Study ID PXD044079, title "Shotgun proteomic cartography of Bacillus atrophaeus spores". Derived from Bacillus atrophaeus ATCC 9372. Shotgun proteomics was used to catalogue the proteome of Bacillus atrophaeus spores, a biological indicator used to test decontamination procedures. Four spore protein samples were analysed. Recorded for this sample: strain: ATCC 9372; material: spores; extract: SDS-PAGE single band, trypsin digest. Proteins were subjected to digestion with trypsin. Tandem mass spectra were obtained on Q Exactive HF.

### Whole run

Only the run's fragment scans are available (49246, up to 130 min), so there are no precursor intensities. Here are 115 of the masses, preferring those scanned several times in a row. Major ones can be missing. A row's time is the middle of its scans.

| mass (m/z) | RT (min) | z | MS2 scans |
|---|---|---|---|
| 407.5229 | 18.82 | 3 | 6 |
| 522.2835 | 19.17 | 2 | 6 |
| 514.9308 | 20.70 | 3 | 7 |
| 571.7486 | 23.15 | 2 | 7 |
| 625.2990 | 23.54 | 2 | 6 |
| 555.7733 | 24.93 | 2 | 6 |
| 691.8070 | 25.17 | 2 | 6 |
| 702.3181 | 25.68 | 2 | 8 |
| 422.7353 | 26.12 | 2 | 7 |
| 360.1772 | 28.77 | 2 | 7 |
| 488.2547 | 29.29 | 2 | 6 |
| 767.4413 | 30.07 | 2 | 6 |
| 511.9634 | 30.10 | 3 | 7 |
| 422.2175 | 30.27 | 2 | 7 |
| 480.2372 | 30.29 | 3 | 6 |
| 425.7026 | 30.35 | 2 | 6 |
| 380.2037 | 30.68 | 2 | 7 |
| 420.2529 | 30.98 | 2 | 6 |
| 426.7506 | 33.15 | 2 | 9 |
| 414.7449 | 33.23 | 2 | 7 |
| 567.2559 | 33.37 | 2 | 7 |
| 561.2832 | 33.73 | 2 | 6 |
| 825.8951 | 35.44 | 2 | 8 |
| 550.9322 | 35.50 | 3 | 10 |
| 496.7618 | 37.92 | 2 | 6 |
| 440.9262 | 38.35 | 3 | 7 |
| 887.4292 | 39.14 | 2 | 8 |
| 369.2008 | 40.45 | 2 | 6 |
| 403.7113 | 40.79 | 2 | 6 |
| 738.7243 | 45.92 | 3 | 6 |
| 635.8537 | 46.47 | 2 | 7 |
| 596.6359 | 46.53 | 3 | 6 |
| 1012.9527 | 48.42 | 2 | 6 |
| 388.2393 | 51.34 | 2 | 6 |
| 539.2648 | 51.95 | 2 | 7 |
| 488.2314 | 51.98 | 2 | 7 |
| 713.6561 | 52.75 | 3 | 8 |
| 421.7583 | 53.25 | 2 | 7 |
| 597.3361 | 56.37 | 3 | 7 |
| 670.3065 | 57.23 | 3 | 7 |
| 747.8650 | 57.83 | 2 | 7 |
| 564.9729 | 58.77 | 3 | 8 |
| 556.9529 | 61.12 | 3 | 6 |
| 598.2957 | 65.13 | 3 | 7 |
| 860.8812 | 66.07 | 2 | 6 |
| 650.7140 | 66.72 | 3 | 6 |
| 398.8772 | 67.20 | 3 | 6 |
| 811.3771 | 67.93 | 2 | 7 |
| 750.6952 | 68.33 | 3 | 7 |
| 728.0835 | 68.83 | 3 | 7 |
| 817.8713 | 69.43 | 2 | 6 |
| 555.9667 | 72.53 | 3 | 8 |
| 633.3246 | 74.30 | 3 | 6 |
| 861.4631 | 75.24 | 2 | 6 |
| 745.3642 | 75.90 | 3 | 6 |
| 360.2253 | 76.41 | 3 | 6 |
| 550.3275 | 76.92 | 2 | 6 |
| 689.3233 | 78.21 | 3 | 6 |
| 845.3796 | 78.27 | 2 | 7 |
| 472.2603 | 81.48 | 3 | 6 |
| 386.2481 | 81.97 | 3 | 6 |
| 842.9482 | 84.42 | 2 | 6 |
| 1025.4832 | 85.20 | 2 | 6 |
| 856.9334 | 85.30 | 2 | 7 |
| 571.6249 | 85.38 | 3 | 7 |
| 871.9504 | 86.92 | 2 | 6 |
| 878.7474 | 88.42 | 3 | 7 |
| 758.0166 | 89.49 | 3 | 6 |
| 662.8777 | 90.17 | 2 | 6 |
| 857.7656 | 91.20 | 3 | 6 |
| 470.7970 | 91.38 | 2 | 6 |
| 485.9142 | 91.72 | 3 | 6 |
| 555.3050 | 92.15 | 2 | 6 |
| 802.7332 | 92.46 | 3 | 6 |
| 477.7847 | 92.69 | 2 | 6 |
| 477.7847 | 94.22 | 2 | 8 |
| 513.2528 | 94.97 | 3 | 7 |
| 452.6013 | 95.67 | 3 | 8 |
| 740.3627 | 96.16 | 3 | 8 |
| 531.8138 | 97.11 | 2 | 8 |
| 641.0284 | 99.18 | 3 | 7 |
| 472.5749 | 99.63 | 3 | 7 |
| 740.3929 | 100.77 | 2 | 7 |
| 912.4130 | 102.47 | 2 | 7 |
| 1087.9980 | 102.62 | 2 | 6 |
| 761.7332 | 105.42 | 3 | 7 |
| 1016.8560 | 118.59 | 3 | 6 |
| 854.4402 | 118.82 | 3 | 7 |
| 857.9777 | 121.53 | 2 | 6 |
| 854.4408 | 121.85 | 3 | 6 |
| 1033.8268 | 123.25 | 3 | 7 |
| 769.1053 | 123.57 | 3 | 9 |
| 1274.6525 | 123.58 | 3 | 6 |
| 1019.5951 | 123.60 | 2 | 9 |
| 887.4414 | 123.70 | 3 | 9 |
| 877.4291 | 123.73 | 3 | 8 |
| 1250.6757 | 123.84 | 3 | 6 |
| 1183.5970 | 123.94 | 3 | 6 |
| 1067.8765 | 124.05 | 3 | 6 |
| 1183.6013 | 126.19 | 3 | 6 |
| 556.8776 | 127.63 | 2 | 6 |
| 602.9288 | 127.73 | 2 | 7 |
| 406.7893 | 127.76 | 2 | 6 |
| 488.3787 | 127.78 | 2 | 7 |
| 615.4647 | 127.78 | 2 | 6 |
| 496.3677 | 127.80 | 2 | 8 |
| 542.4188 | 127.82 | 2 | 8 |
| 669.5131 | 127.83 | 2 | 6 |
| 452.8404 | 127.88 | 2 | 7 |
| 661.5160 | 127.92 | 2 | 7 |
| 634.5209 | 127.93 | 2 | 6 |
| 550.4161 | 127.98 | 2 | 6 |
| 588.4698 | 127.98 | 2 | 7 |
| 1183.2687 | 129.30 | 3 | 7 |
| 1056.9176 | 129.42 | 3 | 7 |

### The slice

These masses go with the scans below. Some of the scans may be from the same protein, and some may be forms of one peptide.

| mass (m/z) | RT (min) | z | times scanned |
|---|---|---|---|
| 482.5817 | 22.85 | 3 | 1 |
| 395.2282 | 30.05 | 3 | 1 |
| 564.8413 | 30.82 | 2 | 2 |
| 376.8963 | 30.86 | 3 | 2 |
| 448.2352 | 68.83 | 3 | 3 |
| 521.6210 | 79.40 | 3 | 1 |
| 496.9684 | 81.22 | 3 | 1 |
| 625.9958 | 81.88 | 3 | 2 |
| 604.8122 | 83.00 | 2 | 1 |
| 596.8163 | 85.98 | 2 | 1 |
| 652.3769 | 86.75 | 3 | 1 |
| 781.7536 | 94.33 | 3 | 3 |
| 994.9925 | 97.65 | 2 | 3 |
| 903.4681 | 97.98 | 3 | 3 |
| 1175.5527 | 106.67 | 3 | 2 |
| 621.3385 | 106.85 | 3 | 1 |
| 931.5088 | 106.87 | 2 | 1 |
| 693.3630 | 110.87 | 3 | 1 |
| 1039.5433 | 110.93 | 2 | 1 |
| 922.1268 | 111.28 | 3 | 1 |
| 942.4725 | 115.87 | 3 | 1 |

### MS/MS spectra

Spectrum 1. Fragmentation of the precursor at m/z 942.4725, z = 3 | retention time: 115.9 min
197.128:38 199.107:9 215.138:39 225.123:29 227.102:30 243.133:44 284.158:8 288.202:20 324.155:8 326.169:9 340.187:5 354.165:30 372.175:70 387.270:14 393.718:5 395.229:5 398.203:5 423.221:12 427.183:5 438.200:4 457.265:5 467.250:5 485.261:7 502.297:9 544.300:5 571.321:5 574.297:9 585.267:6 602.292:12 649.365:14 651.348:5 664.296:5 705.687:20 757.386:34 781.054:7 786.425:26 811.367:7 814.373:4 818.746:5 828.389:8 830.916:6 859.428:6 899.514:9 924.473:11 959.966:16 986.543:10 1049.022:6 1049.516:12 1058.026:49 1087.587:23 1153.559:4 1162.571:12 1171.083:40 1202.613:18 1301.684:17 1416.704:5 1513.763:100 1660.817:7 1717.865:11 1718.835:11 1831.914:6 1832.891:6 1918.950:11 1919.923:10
Peptide call: EIELPEPVSNGFPDVDTSIHFDVLR [almost certain, 99%]
Source protein: 2-oxoglutarate dehydrogenase E1 component (sucA, A0ABM5LXN8)
Assigned peaks: int. PV = 197.128, int. PE-CO = 199.107, a2 = 215.138, b2-H2O = 225.123, int. PE = 227.102, b2 = 243.133, int. PVS = 284.158, y2 = 288.202, int. PEP = 324.155, int. EPV = 326.169, int. ELP = 340.187, b3-H2O = 354.165, b3 = 372.175, y3 = 387.270, y6(2+) = 393.718, int. PVSN = 398.203, int. PEPV = 423.221, int. PDVD = 427.183, a4 = 457.265, b4-H2O = 467.250, b4 = 485.261, y4 = 502.297, y9(2+) = 544.300, int. PVSNGF = 602.292, y5 = 649.365, y11(2+) = 651.348, y13(2+) = 757.386, y6 = 786.425, y22(3+) = 818.746, y14(2+) = 830.916, y15(2+) = 859.428, y7 = 899.514, y17(2+) = 959.966, y8 = 986.543, y19-H2O(2+) = 1049.022, y19-NH3(2+) = 1049.516, y19(2+) = 1058.026, y9 = 1087.587, b21-H2O(2+) = 1153.559, b21(2+) = 1162.571, y21(2+) = 1171.083, y10 = 1202.613, y11 = 1301.684, y12 = 1416.704, y13 = 1513.763, y14 = 1660.817, y15 = 1717.865, y16 = 1831.914, y17 = 1918.950

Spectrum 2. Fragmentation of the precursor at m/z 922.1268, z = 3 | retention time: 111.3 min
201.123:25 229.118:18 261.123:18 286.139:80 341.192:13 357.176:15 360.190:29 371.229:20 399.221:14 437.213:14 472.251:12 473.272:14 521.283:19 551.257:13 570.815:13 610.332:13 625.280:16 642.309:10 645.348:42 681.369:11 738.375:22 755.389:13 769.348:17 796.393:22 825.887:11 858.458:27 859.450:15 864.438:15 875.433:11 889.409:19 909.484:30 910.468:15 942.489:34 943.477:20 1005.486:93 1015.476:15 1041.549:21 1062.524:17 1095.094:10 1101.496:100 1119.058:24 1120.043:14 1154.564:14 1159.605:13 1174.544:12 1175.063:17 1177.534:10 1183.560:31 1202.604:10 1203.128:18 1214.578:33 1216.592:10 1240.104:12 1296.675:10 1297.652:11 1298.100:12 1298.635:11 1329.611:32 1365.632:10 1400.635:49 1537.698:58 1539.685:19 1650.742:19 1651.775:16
Peptide call: GLDIENLPYVIHADIPDEDGYIHR [almost certain, 99%]
Source protein: ATP-dependent RNA helicase (BATR1942_01310, A0ABM5LTU3)
Assigned peaks: int. LD-CO = 201.123, int. LD = 229.118, int. PY = 261.123, b3 = 286.139, int. IEN = 357.176, int. PYV = 360.190, a4 = 371.229, b4 = 399.221, int. IHAD = 437.213, int. LPYV = 473.272, y9(2+) = 551.257, int. PYVIH = 610.332, b6-NH3 = 625.280, b6 = 642.309, y5 = 645.348, int. PYVIHA = 681.369, b7-NH3 = 738.375, b7 = 755.389, y13(2+) = 769.348, y14(2+) = 825.887, y15(2+) = 875.433, y7 = 889.409, y17(2+) = 1005.486, y9 = 1101.496, y19(2+) = 1119.058, y20-NH3(2+) = 1175.063, y20(2+) = 1183.560, y10 = 1214.578, y21(2+) = 1240.104, y22(2+) = 1297.652, y11 = 1329.611, y12 = 1400.635, y13 = 1537.698

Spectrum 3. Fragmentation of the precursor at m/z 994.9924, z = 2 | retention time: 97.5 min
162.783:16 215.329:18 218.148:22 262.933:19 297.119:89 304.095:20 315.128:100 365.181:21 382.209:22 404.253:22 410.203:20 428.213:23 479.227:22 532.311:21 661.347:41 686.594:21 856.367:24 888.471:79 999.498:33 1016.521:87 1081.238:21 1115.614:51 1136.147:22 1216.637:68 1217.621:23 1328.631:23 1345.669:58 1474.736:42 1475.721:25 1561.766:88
Peptide call: EGQISEETVQNIEQSVAK [almost certain, 99%]
Source protein: 2-oxoglutarate dehydrogenase E1 component (sucA, A0ABM5LXN8)
Assigned peaks: y2 = 218.148, b3-H2O = 297.119, b3 = 315.128, y4 = 404.253, b4-H2O = 410.203, b4 = 428.213, y5 = 532.311, y6 = 661.347, b8-H2O = 856.367, y8 = 888.471, y9-NH3 = 999.498, y9 = 1016.521, y10 = 1115.614, y11 = 1216.637, b12 = 1328.631, y12 = 1345.669, y13 = 1474.736, y14 = 1561.766

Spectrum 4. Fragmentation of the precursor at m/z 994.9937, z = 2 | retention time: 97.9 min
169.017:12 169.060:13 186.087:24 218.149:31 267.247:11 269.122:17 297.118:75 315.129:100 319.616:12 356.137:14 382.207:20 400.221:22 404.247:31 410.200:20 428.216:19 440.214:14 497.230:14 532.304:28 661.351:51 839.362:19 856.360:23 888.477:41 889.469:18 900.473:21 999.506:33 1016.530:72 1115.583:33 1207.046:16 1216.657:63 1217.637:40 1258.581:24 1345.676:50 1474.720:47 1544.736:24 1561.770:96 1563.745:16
Same precursor as scan 3 and at about the same time. Recurring here: scan 3's y5, y6, y8, y9, y11, y12, y13 and y14.
Peptide call: EGQISEETVQNIEQSVAK [almost certain, 99%]
Source protein: 2-oxoglutarate dehydrogenase E1 component (sucA, A0ABM5LXN8)
Assigned peaks: b2-H2O = 169.060, int. GQ = 186.087, y2 = 218.149, b3-H2O = 297.118, b3 = 315.129, y4 = 404.247, b4-H2O = 410.200, b4 = 428.216, b5-H2O = 497.230, y5 = 532.304, y6 = 661.351, b8-H2O = 856.360, y8 = 888.477, y9-NH3 = 999.506, y9 = 1016.530, y11 = 1216.657, y12 = 1345.676, y13 = 1474.720, y14-NH3 = 1544.736, y14 = 1561.770

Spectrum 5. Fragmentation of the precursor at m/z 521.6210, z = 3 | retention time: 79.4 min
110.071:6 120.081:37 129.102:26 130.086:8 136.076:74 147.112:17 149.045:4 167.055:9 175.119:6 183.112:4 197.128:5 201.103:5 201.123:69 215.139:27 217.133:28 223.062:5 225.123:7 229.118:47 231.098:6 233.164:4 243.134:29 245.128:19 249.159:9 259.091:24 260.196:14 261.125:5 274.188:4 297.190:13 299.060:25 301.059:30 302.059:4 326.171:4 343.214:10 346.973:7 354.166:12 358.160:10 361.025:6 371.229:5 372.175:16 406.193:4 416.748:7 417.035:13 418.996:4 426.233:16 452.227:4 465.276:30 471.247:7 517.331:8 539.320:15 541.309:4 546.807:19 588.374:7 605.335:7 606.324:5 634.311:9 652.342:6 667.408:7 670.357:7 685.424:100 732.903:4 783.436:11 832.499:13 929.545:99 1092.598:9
Peptide call: VEELYPFPAKEIK [almost certain, 99%]
Source protein: 2-oxoglutarate dehydrogenase E1 component (sucA, A0ABM5LXN8)
Assigned peaks: immonium F = 120.081, y1-H2O = 129.102, y1-NH3 = 130.086, immonium Y = 136.076, y1 = 147.112, a2 = 201.123, int. EL-CO = 215.139, int. PF-CO = 217.133, int. EL-H2O = 225.123, b2 = 229.118, int. EE-CO = 231.098, int. EL = 243.134, int. PF = 245.128, int. EE = 259.091, y2 = 260.196, int. YP = 261.125, int. PAK = 297.190, y6(2+) = 343.214, int. EEL-H2O = 354.166, b3 = 358.160, y3-H2O = 371.229, int. EEL = 372.175, int. ELY = 406.193, y7(2+) = 416.748, int. PAKE = 426.233, y8(2+) = 465.276, b4 = 471.247, y4 = 517.331, int. PAKEI = 539.320, int. PFPAK = 541.309, y9(2+) = 546.807, y5 = 588.374, b5 = 634.311, b11(2+) = 652.342, y6-H2O = 667.408, int. PFPAKE = 670.357, y6 = 685.424, y7 = 832.499, y8 = 929.545, y9 = 1092.598

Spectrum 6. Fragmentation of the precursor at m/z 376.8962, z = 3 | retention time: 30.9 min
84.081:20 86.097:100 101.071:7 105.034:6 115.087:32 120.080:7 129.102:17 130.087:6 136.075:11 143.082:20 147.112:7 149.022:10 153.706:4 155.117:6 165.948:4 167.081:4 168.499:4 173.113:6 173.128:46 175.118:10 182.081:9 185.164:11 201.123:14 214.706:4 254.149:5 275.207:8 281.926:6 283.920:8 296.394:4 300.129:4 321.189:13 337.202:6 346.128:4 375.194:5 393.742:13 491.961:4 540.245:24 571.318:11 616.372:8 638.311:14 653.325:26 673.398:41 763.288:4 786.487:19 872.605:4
Peptide call: AASIIGGANVKK [almost certain, 99%]
Source protein: ATP-dependent RNA helicase (BATR1942_01310, A0ABM5LTU3)
Assigned peaks: immonium K-NH3 = 84.081, immonium L/I = 86.097, a2 = 115.087, y1-H2O = 129.102, y1-NH3 = 130.087, b2 = 143.082, y1 = 147.112, int. SI-CO = 173.128, int. SI = 201.123, y2 = 275.207, int. GGAN = 300.129, y7(2+) = 337.202, y8(2+) = 393.742, y6 = 616.372, y7 = 673.398, y8 = 786.487

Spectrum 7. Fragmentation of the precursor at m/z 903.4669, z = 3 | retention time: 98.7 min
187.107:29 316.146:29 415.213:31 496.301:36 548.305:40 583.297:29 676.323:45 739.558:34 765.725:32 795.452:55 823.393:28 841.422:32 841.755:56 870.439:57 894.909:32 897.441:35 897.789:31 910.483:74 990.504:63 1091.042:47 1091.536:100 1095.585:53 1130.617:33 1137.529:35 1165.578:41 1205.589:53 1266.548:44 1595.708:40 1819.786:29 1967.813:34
Peptide call: VSIDISDHFNKLEDGKDWLHIAR [highly likely, 90%]
Source protein: 2-oxoglutarate dehydrogenase E1 component (sucA, A0ABM5LXN8)
Assigned peaks: b2 = 187.107, int. SID = 316.146, b4 = 415.213, y4 = 496.301, y9(2+) = 548.305, y6 = 795.452, y21(3+) = 841.422, y21(3+) 13C = 841.755, y22(3+) = 870.439, p-H2O(3+) = 897.441, p-NH3(3+) = 897.789, y7 = 910.483, y18(2+) = 1091.042, y18(2+) 13C = 1091.536, y9 = 1095.585

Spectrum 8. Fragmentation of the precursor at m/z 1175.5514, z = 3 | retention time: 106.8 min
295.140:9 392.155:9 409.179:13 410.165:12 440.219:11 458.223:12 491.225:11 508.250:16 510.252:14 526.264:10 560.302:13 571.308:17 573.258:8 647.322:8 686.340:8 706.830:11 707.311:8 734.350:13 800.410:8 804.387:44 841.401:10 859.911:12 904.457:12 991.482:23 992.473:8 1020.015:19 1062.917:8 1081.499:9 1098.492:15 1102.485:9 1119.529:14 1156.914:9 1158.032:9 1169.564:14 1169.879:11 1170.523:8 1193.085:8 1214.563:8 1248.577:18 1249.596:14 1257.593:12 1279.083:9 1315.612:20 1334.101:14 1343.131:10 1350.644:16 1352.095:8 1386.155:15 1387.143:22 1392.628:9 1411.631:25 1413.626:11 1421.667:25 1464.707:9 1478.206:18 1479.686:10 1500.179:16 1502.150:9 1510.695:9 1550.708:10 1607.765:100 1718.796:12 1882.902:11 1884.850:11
Peptide call: NPNTVSEVQELSESQFQPVYEQSGLSHAYEK [highly likely, 90%]
Source protein: 2-oxoglutarate dehydrogenase E1 component (sucA, A0ABM5LXN8)
Assigned peaks: b4-H2O = 409.179, b4-NH3 = 410.165, int. QELS = 458.223, int. SQFQ = 491.225, b5-H2O = 508.250, y4 = 510.252, b5 = 526.264, y5 = 647.322, y6 = 734.350, y14(2+) = 804.387, b8 = 841.401, y15-NH3(2+) = 859.911, y8 = 904.457, y9 = 991.482, b10-NH3 = 1081.499, b10 = 1098.492, y10 = 1119.529, p-H2O(3+) = 1169.564, p-NH3(3+) = 1169.879, y11 = 1248.577, y23-NH3(2+) = 1334.101, y12 = 1411.631, y26(2+) = 1500.179, y13 = 1510.695, y14 = 1607.765, y15-NH3 = 1718.796, y16 = 1882.902

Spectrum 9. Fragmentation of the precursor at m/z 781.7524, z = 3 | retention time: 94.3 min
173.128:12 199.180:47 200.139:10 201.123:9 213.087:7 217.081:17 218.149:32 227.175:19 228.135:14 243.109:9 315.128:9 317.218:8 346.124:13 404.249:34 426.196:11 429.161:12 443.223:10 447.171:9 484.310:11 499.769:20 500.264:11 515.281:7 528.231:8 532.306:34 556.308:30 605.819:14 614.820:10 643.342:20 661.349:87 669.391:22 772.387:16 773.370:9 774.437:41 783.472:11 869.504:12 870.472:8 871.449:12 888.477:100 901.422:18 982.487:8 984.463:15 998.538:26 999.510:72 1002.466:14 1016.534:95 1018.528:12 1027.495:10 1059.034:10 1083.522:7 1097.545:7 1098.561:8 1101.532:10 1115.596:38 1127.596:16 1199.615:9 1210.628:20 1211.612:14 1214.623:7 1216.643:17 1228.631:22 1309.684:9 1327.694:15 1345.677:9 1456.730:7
Compared with scan 4, this peptide measures about 354.26 Da heavier. The peaks in common include that scan's y2, y4, y5, y6, y8, y9, y11 and y12. Moved by the same mass: scan 4's b3 to 669.391 (b6 here).
Peptide call: LIKEGQISEETVQNIEQSVAK [almost certain, 99%]
Source protein: 2-oxoglutarate dehydrogenase E1 component (sucA, A0ABM5LXN8)
Assigned peaks: a2 = 199.180, y2-H2O = 200.139, y2-NH3 = 201.123, int. SE = 217.081, y2 = 218.149, b2 = 227.175, int. VQ = 228.135, int. QN = 243.109, int. EGQ = 315.128, y3 = 317.218, int. SEE = 346.124, y4 = 404.249, int. KEGQ = 443.223, int. SEET = 447.171, b4 = 484.310, y9-H2O(2+) = 499.769, y9-NH3(2+) = 500.264, y5-NH3 = 515.281, y5 = 532.306, b11-H2O(2+) = 605.819, b11(2+) = 614.820, y6-H2O = 643.342, y6 = 661.349, b6 = 669.391, y14-H2O(2+) = 772.387, y7 = 774.437, b8 = 869.504, y8-H2O = 870.472, y8-NH3 = 871.449, y8 = 888.477, b9 = 998.538, y9-NH3 = 999.510, y9 = 1016.534, y19(2+) = 1059.034, y10-NH3 = 1098.561, y10 = 1115.596, b10 = 1127.596, y11-NH3 = 1199.615, b11-H2O = 1210.628, b11-NH3 = 1211.612, y11 = 1216.643, b11 = 1228.631, b12-H2O = 1309.684, b12 = 1327.694, y12 = 1345.677, y13-H2O = 1456.730

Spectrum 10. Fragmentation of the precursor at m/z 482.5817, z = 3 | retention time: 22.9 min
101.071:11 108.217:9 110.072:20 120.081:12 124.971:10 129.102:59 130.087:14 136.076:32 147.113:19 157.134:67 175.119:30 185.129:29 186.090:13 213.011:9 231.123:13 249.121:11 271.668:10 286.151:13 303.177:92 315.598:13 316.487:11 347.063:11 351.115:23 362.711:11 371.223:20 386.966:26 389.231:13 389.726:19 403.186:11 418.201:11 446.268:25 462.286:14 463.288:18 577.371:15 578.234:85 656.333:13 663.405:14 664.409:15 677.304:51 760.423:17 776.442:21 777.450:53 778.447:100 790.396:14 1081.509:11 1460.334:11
Peptide call: VKHQYLVC(+57.02)DQR [almost certain, 99%]
Source protein: ATP-dependent RNA helicase (BATR1942_01310, A0ABM5LTU3)
Assigned peaks: immonium Q = 101.071, immonium H = 110.072, immonium Y = 136.076, y1 = 175.119, y2-NH3 = 286.151, y2 = 303.177, y3 = 418.201, y4 = 578.234, y5 = 677.304, y8 = 1081.509

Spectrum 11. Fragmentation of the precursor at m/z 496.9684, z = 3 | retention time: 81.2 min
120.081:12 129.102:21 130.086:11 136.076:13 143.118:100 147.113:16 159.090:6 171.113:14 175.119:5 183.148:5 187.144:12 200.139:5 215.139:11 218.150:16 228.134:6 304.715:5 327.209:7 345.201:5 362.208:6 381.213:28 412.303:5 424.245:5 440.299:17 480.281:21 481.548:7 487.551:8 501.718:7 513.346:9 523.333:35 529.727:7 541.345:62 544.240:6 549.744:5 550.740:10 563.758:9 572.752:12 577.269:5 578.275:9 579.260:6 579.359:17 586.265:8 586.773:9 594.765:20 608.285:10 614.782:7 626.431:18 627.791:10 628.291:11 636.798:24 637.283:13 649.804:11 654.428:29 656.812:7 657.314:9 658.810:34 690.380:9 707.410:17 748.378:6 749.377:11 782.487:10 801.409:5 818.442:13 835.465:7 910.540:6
Peptide call: RLGLTLQQVVYAK [almost certain, 99%]
Source protein: ATP-dependent RNA helicase (BATR1942_01310, A0ABM5LTU3)
Assigned peaks: y1-H2O = 129.102, y1-NH3 = 130.086, immonium Y = 136.076, y1 = 147.113, y2-H2O = 200.139, y2 = 218.150, b3 = 327.209, int. VVY = 362.208, y3 = 381.213, a4 = 412.303, b4 = 440.299, y4 = 480.281, a5 = 513.346, b5-H2O = 523.333, b5 = 541.345, a6 = 626.431, b6 = 654.428, y6-NH3 = 690.380, y6 = 707.410, b7 = 782.487, y7-NH3 = 818.442, y7 = 835.465, b8 = 910.540

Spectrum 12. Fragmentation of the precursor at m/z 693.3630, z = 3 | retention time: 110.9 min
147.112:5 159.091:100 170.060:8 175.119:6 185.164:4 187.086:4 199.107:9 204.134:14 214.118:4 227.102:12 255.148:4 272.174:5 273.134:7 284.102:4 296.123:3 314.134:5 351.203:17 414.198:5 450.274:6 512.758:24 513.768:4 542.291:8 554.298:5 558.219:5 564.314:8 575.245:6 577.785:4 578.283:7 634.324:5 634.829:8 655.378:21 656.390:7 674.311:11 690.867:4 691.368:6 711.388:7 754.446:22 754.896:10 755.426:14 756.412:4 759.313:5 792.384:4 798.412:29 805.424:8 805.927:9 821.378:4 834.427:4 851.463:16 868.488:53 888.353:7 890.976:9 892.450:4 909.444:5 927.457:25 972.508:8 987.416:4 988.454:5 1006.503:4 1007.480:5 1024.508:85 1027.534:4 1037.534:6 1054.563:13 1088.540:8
Peptide call: KLNGELVNWPESFNVFGK [almost certain, 99%]
Source protein: 2-oxoglutarate dehydrogenase E1 component (sucA, A0ABM5LXN8)
Assigned peaks: y1 = 147.112, immonium W = 159.091, int. PE-CO = 199.107, y2 = 204.134, int. VN = 214.118, int. PE = 227.102, int. PES-H2O = 296.123, int. PES = 314.134, y3 = 351.203, int. LNGE = 414.198, y4 = 450.274, y9(2+) = 512.758, b5 = 542.291, y5 = 564.314, int. PESFN = 575.245, b6 = 655.378, int. PESFNV = 674.311, y6 = 711.388, b7 = 754.446, y7 = 798.412, b8-NH3 = 851.463, b8 = 868.488, y8-H2O = 909.444, y8 = 927.457, y9-H2O = 1006.503, y9-NH3 = 1007.480, y9 = 1024.508, b9-NH3 = 1037.534, b9 = 1054.563

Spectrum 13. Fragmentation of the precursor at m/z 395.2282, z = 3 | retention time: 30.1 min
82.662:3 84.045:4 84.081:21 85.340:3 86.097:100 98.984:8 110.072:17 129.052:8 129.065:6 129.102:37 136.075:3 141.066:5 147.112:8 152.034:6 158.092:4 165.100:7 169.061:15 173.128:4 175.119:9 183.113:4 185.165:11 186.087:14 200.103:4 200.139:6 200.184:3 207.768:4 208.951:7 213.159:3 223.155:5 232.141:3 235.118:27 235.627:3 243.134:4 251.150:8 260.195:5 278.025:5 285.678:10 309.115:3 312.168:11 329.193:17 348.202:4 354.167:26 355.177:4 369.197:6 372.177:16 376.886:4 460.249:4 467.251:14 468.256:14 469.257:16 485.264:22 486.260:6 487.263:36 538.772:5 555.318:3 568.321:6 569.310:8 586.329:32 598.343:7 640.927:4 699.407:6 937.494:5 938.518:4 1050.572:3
Peptide call: HPHIIVGTPGR [almost certain, 99%]
Source protein: ATP-dependent RNA helicase (BATR1942_01310, A0ABM5LTU3)
Assigned peaks: immonium L/I = 86.097, immonium H = 110.072, y1-NH3 = 158.092, y3(2+) = 165.100, y1 = 175.119, int. IV-CO = 185.165, int. IV = 213.159, int. HI-CO = 223.155, y2 = 232.141, b2 = 235.118, b4(2+) = 243.134, int. HI = 251.150, y3-NH3 = 312.168, y3 = 329.193, int. PHI = 348.202, b3-H2O = 354.167, b3 = 372.177, b4-H2O = 467.251, y5-H2O = 469.257, b4 = 485.264, y5 = 487.263, y6-H2O = 568.321, y6-NH3 = 569.310, y6 = 586.329, b5 = 598.343, y7 = 699.407

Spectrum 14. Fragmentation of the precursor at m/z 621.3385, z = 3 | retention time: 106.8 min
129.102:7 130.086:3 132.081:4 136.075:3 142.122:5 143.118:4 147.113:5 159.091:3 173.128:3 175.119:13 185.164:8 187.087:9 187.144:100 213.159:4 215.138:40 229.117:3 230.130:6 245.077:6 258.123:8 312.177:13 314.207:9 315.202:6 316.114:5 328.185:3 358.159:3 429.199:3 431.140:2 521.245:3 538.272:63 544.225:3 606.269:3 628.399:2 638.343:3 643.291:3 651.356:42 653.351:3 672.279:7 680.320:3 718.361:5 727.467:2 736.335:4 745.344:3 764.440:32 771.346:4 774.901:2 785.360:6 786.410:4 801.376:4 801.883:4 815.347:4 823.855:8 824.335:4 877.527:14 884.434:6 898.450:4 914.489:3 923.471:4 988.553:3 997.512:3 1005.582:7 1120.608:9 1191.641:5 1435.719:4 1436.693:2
Peptide call: TIVLDEADQLILPEHR [almost certain, 99%]
Source protein: ATP-dependent RNA helicase (BATR1942_01310, A0ABM5LTU3)
Assigned peaks: y1 = 175.119, int. IV-CO = 185.164, a2 = 187.144, int. IV = 213.159, b2 = 215.138, int. LD = 229.117, int. DE = 245.077, y2 = 312.177, b3 = 314.207, int. DEA = 316.114, int. VLD = 328.185, int. LDE = 358.159, int. LDEA = 429.199, int. DEAD = 431.140, y4-NH3 = 521.245, y4 = 538.272, y5 = 651.356, b6-H2O = 653.351, y12(2+) = 718.361, y6 = 764.440, y13(2+) = 774.901, y7 = 877.527, y8-NH3 = 988.553, y8 = 1005.582, y9 = 1120.608, y10 = 1191.641, y12 = 1435.719

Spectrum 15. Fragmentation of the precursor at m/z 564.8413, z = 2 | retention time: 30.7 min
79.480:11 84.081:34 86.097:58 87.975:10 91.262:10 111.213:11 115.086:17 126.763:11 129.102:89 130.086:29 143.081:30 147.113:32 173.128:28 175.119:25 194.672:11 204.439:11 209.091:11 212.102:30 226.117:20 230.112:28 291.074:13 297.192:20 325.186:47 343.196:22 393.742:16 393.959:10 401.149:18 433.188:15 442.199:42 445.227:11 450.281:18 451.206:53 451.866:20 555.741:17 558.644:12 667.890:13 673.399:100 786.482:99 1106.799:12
Same neutral mass as scan 6, at another charge and at about the same time. Recurring here: that scan's b2, y1, y7, y8 and y8(2+).
Peptide call: AASIIGGANVKK [highly likely, 90%]
Source protein: ATP-dependent RNA helicase (BATR1942_01310, A0ABM5LTU3)
Assigned peaks: immonium K-NH3 = 84.081, immonium L/I = 86.097, a2 = 115.086, y1-H2O = 129.102, y1-NH3 = 130.086, b2 = 143.081, y1 = 147.113, b3-H2O = 212.102, b3 = 230.112, b4-H2O = 325.186, b4 = 343.196, y8(2+) = 393.742, y9(2+) = 450.281, y7 = 673.399, y8 = 786.482

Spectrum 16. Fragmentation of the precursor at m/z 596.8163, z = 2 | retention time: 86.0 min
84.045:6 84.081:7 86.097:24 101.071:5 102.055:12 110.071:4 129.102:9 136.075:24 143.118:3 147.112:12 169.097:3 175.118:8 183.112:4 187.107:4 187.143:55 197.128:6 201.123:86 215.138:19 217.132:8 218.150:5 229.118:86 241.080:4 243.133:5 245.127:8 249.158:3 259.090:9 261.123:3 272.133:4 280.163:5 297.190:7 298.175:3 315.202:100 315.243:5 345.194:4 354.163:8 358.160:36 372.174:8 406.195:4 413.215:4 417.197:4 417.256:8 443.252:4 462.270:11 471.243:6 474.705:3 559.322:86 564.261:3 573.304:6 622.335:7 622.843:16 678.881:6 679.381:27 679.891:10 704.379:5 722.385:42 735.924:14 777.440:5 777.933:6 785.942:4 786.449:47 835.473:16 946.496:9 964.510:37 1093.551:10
Relative to scan 5, the neutral mass is about 370.22 Da lighter. Recurring here: scan 5's b2, b3, b4 and y1. Moved by the same mass, divided by the ion's charge: that scan's y5 to 218.150 (y2 here), y6 to 315.202 (y3 here), y7 to 462.270 (y4 here), y8 to 559.322 (y5 here), y8(2+) to 280.163 (y5(2+) here).
Peptide call: VEELYPFPAK [almost certain, 99%]
Source protein: 2-oxoglutarate dehydrogenase E1 component (sucA, A0ABM5LXN8)
Assigned peaks: immonium E-H2O = 84.045, immonium K-NH3 = 84.081, immonium L/I = 86.097, immonium E = 102.055, y1-H2O = 129.102, immonium Y = 136.075, y1 = 147.112, int. PA = 169.097, a2 = 201.123, int. EL-CO = 215.138, int. PF-CO = 217.132, y2 = 218.150, b2 = 229.118, int. EE-H2O = 241.080, int. EL = 243.133, int. PF = 245.127, int. EE = 259.090, int. YP = 261.123, y5(2+) = 280.163, y3-H2O = 297.190, y3-NH3 = 298.175, y3 = 315.202, int. EEL-H2O = 354.163, b3 = 358.160, int. EEL = 372.174, int. ELY = 406.195, int. PFPA = 413.215, a4 = 443.252, y4 = 462.270, b4 = 471.243, y5 = 559.322, y6 = 722.385, y7 = 835.473, y8-H2O = 946.496, y8 = 964.510, y9 = 1093.551

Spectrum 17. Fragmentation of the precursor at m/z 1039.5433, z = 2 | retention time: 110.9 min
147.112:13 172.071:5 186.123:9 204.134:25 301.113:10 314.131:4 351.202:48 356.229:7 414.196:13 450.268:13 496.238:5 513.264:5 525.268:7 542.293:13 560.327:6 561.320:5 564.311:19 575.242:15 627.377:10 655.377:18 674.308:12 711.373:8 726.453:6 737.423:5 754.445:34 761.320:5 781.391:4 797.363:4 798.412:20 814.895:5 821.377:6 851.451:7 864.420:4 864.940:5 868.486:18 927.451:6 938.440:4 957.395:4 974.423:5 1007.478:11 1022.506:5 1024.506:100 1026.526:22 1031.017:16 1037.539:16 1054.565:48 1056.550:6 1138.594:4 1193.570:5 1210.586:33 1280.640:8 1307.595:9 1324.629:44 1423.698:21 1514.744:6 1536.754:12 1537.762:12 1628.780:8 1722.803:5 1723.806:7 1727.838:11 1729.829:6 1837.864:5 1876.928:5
Same neutral mass as scan 12, in a different charge state and at about the same time. The peaks in common include that scan's y2, y3, y4, y5, y6, y7, y8 and y9.
Peptide call: KLNGELVNWPESFNVFGK [almost certain, 99%]
Source protein: 2-oxoglutarate dehydrogenase E1 component (sucA, A0ABM5LXN8)
Assigned peaks: y1 = 147.112, int. NG = 172.071, y2-H2O = 186.123, y2 = 204.134, int. NGE = 301.113, y3 = 351.202, b3 = 356.229, int. LNGE = 414.196, y4 = 450.268, b5-NH3 = 525.268, b5 = 542.293, y5 = 564.311, int. PESFN = 575.242, a6 = 627.377, b6 = 655.377, int. PESFNV = 674.308, y6 = 711.373, a7 = 726.453, b7-NH3 = 737.423, b7 = 754.445, y7-NH3 = 781.391, y7 = 798.412, b14(2+) = 814.895, b8-NH3 = 851.451, b8 = 868.486, y8 = 927.451, y9-NH3 = 1007.478, y9 = 1024.506, p-NH3(2+) = 1031.017, b9-NH3 = 1037.539, b9 = 1054.565, y10-NH3 = 1193.570, y10 = 1210.586, y11-NH3 = 1307.595, y11 = 1324.629, y12 = 1423.698, b13 = 1514.744

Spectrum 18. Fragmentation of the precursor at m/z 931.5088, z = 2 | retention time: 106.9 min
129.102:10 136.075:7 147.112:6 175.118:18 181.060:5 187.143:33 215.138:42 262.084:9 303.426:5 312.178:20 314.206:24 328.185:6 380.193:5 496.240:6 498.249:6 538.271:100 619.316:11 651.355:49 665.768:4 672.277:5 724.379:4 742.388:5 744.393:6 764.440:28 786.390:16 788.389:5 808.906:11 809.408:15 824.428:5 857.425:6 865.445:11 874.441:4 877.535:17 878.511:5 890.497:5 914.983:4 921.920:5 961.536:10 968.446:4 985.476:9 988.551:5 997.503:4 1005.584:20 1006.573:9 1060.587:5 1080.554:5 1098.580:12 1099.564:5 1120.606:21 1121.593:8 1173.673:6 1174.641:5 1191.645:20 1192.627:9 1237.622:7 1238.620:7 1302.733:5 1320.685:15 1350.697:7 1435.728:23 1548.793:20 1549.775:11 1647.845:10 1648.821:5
The same neutral mass as scan 14, in a different charge state and at about the same time. Shared peaks include scan 14's y4, y5, y6, y7, y8, y9, y10 and y12.
Peptide call: TIVLDEADQLILPEHR [almost certain, 99%]
Source protein: ATP-dependent RNA helicase (BATR1942_01310, A0ABM5LTU3)
Assigned peaks: y1 = 175.118, a2 = 187.143, b2 = 215.138, y2 = 312.178, b3 = 314.206, int. VLD = 328.185, y4 = 538.271, y5 = 651.355, b7-H2O = 724.379, b7 = 742.388, y6 = 764.440, y14(2+) = 824.428, b8 = 857.425, y7 = 877.535, b9-NH3 = 968.446, b9 = 985.476, y8-NH3 = 988.551, y8 = 1005.584, b10-H2O = 1080.554, b10 = 1098.580, y9 = 1120.606, y10 = 1191.645, y11 = 1320.685, y12 = 1435.728, y13 = 1548.793, y14 = 1647.845

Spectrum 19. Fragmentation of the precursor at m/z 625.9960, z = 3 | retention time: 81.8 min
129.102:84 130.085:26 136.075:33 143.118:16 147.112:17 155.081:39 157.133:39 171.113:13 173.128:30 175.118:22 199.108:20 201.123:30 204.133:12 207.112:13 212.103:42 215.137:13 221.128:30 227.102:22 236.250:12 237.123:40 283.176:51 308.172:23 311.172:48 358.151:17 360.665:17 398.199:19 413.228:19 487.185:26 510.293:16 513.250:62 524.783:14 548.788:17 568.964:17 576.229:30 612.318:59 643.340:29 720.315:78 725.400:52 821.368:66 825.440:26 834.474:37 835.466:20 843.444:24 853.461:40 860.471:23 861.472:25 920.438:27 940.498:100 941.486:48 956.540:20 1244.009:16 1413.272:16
Peptide call: AGKEGTVISLVTPMEESK [highly likely, 90%]
Source protein: ATP-dependent RNA helicase (BATR1942_01310, A0ABM5LTU3)
Assigned peaks: y1-H2O = 129.102, y1-NH3 = 130.085, y1 = 147.112, y6(2+) = 360.665, b9-H2O(2+) = 413.228, int. PMEE = 487.185, b7 = 643.340, y6 = 720.315, y7 = 821.368, b9-H2O = 825.440, y8 = 920.438, b10 = 956.540

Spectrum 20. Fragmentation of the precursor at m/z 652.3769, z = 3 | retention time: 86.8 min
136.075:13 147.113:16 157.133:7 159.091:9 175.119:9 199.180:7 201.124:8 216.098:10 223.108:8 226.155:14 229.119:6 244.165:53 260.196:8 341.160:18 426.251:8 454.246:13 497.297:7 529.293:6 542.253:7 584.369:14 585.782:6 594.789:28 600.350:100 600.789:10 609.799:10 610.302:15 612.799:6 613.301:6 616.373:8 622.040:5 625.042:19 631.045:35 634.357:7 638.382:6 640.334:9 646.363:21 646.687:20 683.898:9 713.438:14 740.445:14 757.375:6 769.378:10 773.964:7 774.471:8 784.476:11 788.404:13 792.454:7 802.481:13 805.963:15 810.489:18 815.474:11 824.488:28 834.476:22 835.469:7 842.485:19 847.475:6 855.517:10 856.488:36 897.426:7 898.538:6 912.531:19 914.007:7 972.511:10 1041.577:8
Peptide call: M(+15.99)LLREEIRPLVIMTPK [almost certain, 99%]
Source protein: 2-oxoglutarate dehydrogenase E1 component (sucA, A0ABM5LXN8)
Assigned peaks: y1 = 147.113, y2-H2O = 226.155, y2 = 244.165, b8(2+) = 529.293, y10(2+) = 584.369, p-CH4SO(3+) = 631.045, b10(2+) = 634.357, p-H2O(3+) = 646.363, b11(2+) = 683.898, b12(2+) = 740.445, y7-NH3 = 784.476, b6 = 788.404, b13(2+) = 805.963, b14-H2O(2+) = 847.475, b14(2+) = 856.488, y8 = 898.538

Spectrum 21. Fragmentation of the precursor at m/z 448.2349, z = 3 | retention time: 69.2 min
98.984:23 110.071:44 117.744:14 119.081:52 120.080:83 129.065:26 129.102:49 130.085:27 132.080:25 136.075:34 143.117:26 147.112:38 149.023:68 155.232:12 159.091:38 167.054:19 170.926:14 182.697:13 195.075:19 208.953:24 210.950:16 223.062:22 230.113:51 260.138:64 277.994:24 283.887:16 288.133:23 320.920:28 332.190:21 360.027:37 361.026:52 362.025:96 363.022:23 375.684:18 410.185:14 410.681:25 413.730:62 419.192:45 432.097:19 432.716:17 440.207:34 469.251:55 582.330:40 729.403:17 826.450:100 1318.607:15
Peptide call: TQTWPFLHNAK [almost certain, 99%]
Source protein: ATP-dependent RNA helicase (BATR1942_01310, A0ABM5LTU3)
Assigned peaks: immonium H = 110.071, immonium F = 120.080, y1-H2O = 129.102, y1-NH3 = 130.085, y1 = 147.112, immonium W = 159.091, b2 = 230.113, y3 = 332.190, y7(2+) = 413.730, y4 = 469.251, y5 = 582.330, y6 = 729.403, y7 = 826.450

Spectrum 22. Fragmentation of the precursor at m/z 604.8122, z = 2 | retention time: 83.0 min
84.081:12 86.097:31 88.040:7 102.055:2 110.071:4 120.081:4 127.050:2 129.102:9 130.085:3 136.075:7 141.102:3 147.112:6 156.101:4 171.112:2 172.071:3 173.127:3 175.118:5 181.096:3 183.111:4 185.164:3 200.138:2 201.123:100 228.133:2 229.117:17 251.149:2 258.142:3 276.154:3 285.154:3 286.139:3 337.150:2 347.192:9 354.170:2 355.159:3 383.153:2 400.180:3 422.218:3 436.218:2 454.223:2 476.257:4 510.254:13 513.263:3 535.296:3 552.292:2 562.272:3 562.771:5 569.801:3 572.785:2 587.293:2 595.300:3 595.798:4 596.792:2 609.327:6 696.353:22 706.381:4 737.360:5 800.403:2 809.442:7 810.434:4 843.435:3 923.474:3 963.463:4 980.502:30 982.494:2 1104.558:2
Peptide call: DIGNLSVYAEK [almost certain, 99%]
Source protein: ATP-dependent RNA helicase (BATR1942_01310, A0ABM5LTU3)
Assigned peaks: immonium K-NH3 = 84.081, immonium L/I = 86.097, a1 = 88.040, immonium E = 102.055, y1-H2O = 129.102, y1-NH3 = 130.085, immonium Y = 136.075, y1 = 147.112, int. IG = 171.112, int. GN = 172.071, int. NL-CO = 200.138, a2 = 201.123, int. NL = 228.133, b2 = 229.117, a3 = 258.142, y2 = 276.154, int. IGN = 285.154, b3 = 286.139, y3 = 347.192, b4-NH3 = 383.153, b4 = 400.180, y4 = 510.254, b5 = 513.263, p-H2O(2+) = 595.798, y5 = 609.327, y6 = 696.353, y7 = 809.442, y8 = 923.474, y9-NH3 = 963.463, y9 = 980.502

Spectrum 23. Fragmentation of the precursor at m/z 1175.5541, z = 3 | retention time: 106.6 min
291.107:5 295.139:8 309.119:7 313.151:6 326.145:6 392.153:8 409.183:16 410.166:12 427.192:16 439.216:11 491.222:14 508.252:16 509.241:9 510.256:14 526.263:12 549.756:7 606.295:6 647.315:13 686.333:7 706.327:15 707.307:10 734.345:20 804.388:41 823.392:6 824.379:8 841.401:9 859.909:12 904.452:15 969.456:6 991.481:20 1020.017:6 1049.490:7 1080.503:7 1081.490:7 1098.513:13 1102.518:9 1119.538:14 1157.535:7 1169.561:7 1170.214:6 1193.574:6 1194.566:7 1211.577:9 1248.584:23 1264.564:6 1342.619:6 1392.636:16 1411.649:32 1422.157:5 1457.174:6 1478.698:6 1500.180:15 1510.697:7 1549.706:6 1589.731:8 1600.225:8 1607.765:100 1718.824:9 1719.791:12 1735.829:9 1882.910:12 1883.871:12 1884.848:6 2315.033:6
The same precursor as scan 8 and at about the same time. Shared peaks include scan 8's y10, y11, y12, y13, y14, y14(2+), y16 and y26(2+).
Peptide call: NPNTVSEVQELSESQFQPVYEQSGLSHAYEK [almost certain, 99%]
Source protein: 2-oxoglutarate dehydrogenase E1 component (sucA, A0ABM5LXN8)
Assigned peaks: int. PNT-H2O = 295.139, b3-NH3 = 309.119, int. PNT = 313.151, b3 = 326.145, b4-H2O = 409.183, b4-NH3 = 410.166, b4 = 427.192, y3 = 439.216, int. SQFQ = 491.222, b5-H2O = 508.252, b5-NH3 = 509.241, y4 = 510.256, b5 = 526.263, y5 = 647.315, y12(2+) = 706.327, y6 = 734.345, y14(2+) = 804.388, b8-H2O = 823.392, b8-NH3 = 824.379, b8 = 841.401, y15-NH3(2+) = 859.909, y8 = 904.452, b9 = 969.456, y9 = 991.481, y18(2+) = 1049.490, b10-H2O = 1080.503, b10-NH3 = 1081.490, b10 = 1098.513, y10-NH3 = 1102.518, y10 = 1119.538, y20(2+) = 1157.535, p-H2O(3+) = 1169.561, b11-H2O = 1193.574, b11-NH3 = 1194.566, b11 = 1211.577, y11 = 1248.584, y23(2+) = 1342.619, y12 = 1411.649, y26(2+) = 1500.180, y13 = 1510.697, y27(2+) = 1549.706, y14-H2O = 1589.731, y28(2+) = 1600.225, y14 = 1607.765, y15-NH3 = 1718.824, y15 = 1735.829, y16 = 1882.910

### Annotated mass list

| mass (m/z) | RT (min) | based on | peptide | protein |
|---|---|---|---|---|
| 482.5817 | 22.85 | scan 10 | VKHQYLVC(+57.02)DQR | ATP-dependent RNA helicase (A0ABM5LTU3) |
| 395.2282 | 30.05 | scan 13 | HPHIIVGTPGR | ATP-dependent RNA helicase (A0ABM5LTU3) |
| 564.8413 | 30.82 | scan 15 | AASIIGGANVKK | ATP-dependent RNA helicase (A0ABM5LTU3) |
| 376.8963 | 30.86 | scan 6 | AASIIGGANVKK | ATP-dependent RNA helicase (A0ABM5LTU3) |
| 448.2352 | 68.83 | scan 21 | TQTWPFLHNAK | ATP-dependent RNA helicase (A0ABM5LTU3) |
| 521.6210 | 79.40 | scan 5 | VEELYPFPAKEIK | sucA |
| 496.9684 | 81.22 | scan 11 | RLGLTLQQVVYAK | ATP-dependent RNA helicase (A0ABM5LTU3) |
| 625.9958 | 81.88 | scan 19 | AGKEGTVISLVTPMEESK | ATP-dependent RNA helicase (A0ABM5LTU3) |
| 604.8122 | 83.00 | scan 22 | DIGNLSVYAEK | ATP-dependent RNA helicase (A0ABM5LTU3) |
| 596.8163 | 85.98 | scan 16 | VEELYPFPAK | sucA |
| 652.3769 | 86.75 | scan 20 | M(+15.99)LLREEIRPLVIMTPK | sucA |
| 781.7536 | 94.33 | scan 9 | LIKEGQISEETVQNIEQSVAK | sucA |
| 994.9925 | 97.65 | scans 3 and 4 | EGQISEETVQNIEQSVAK | sucA |
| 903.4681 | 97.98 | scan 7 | VSIDISDHFNKLEDGKDWLHIAR | sucA |
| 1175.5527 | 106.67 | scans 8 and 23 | NPNTVSEVQELSESQFQPVYEQSGLSHAYEK | sucA |
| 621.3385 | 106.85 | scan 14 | TIVLDEADQLILPEHR | ATP-dependent RNA helicase (A0ABM5LTU3) |
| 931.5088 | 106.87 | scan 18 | TIVLDEADQLILPEHR | ATP-dependent RNA helicase (A0ABM5LTU3) |
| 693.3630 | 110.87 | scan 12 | KLNGELVNWPESFNVFGK | sucA |
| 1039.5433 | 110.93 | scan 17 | KLNGELVNWPESFNVFGK | sucA |
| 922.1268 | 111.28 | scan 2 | GLDIENLPYVIHADIPDEDGYIHR | ATP-dependent RNA helicase (A0ABM5LTU3) |
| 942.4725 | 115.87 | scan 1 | EIELPEPVSNGFPDVDTSIHFDVLR | sucA |

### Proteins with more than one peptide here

- Scans 1, 3, 4, 5, 7, 8, 9, 12, 16, 17, 20 and 23: 9 peptides of 2-oxoglutarate dehydrogenase E1 component (sucA, A0ABM5LXN8). These scans cover residues 496-516, 535-577, 771-786, 791-821 and 832-867 of its 944 residues.
- Scans 2, 6, 10, 11, 13, 14, 15, 18, 19, 21 and 22: 9 peptides of ATP-dependent RNA helicase (BATR1942_01310, A0ABM5LTU3). These scans cover residues 2-12, 103-114, 122-132, 149-164, 217-227, 250-260, 304-327, 334-351 and 358-370 of its 376 residues.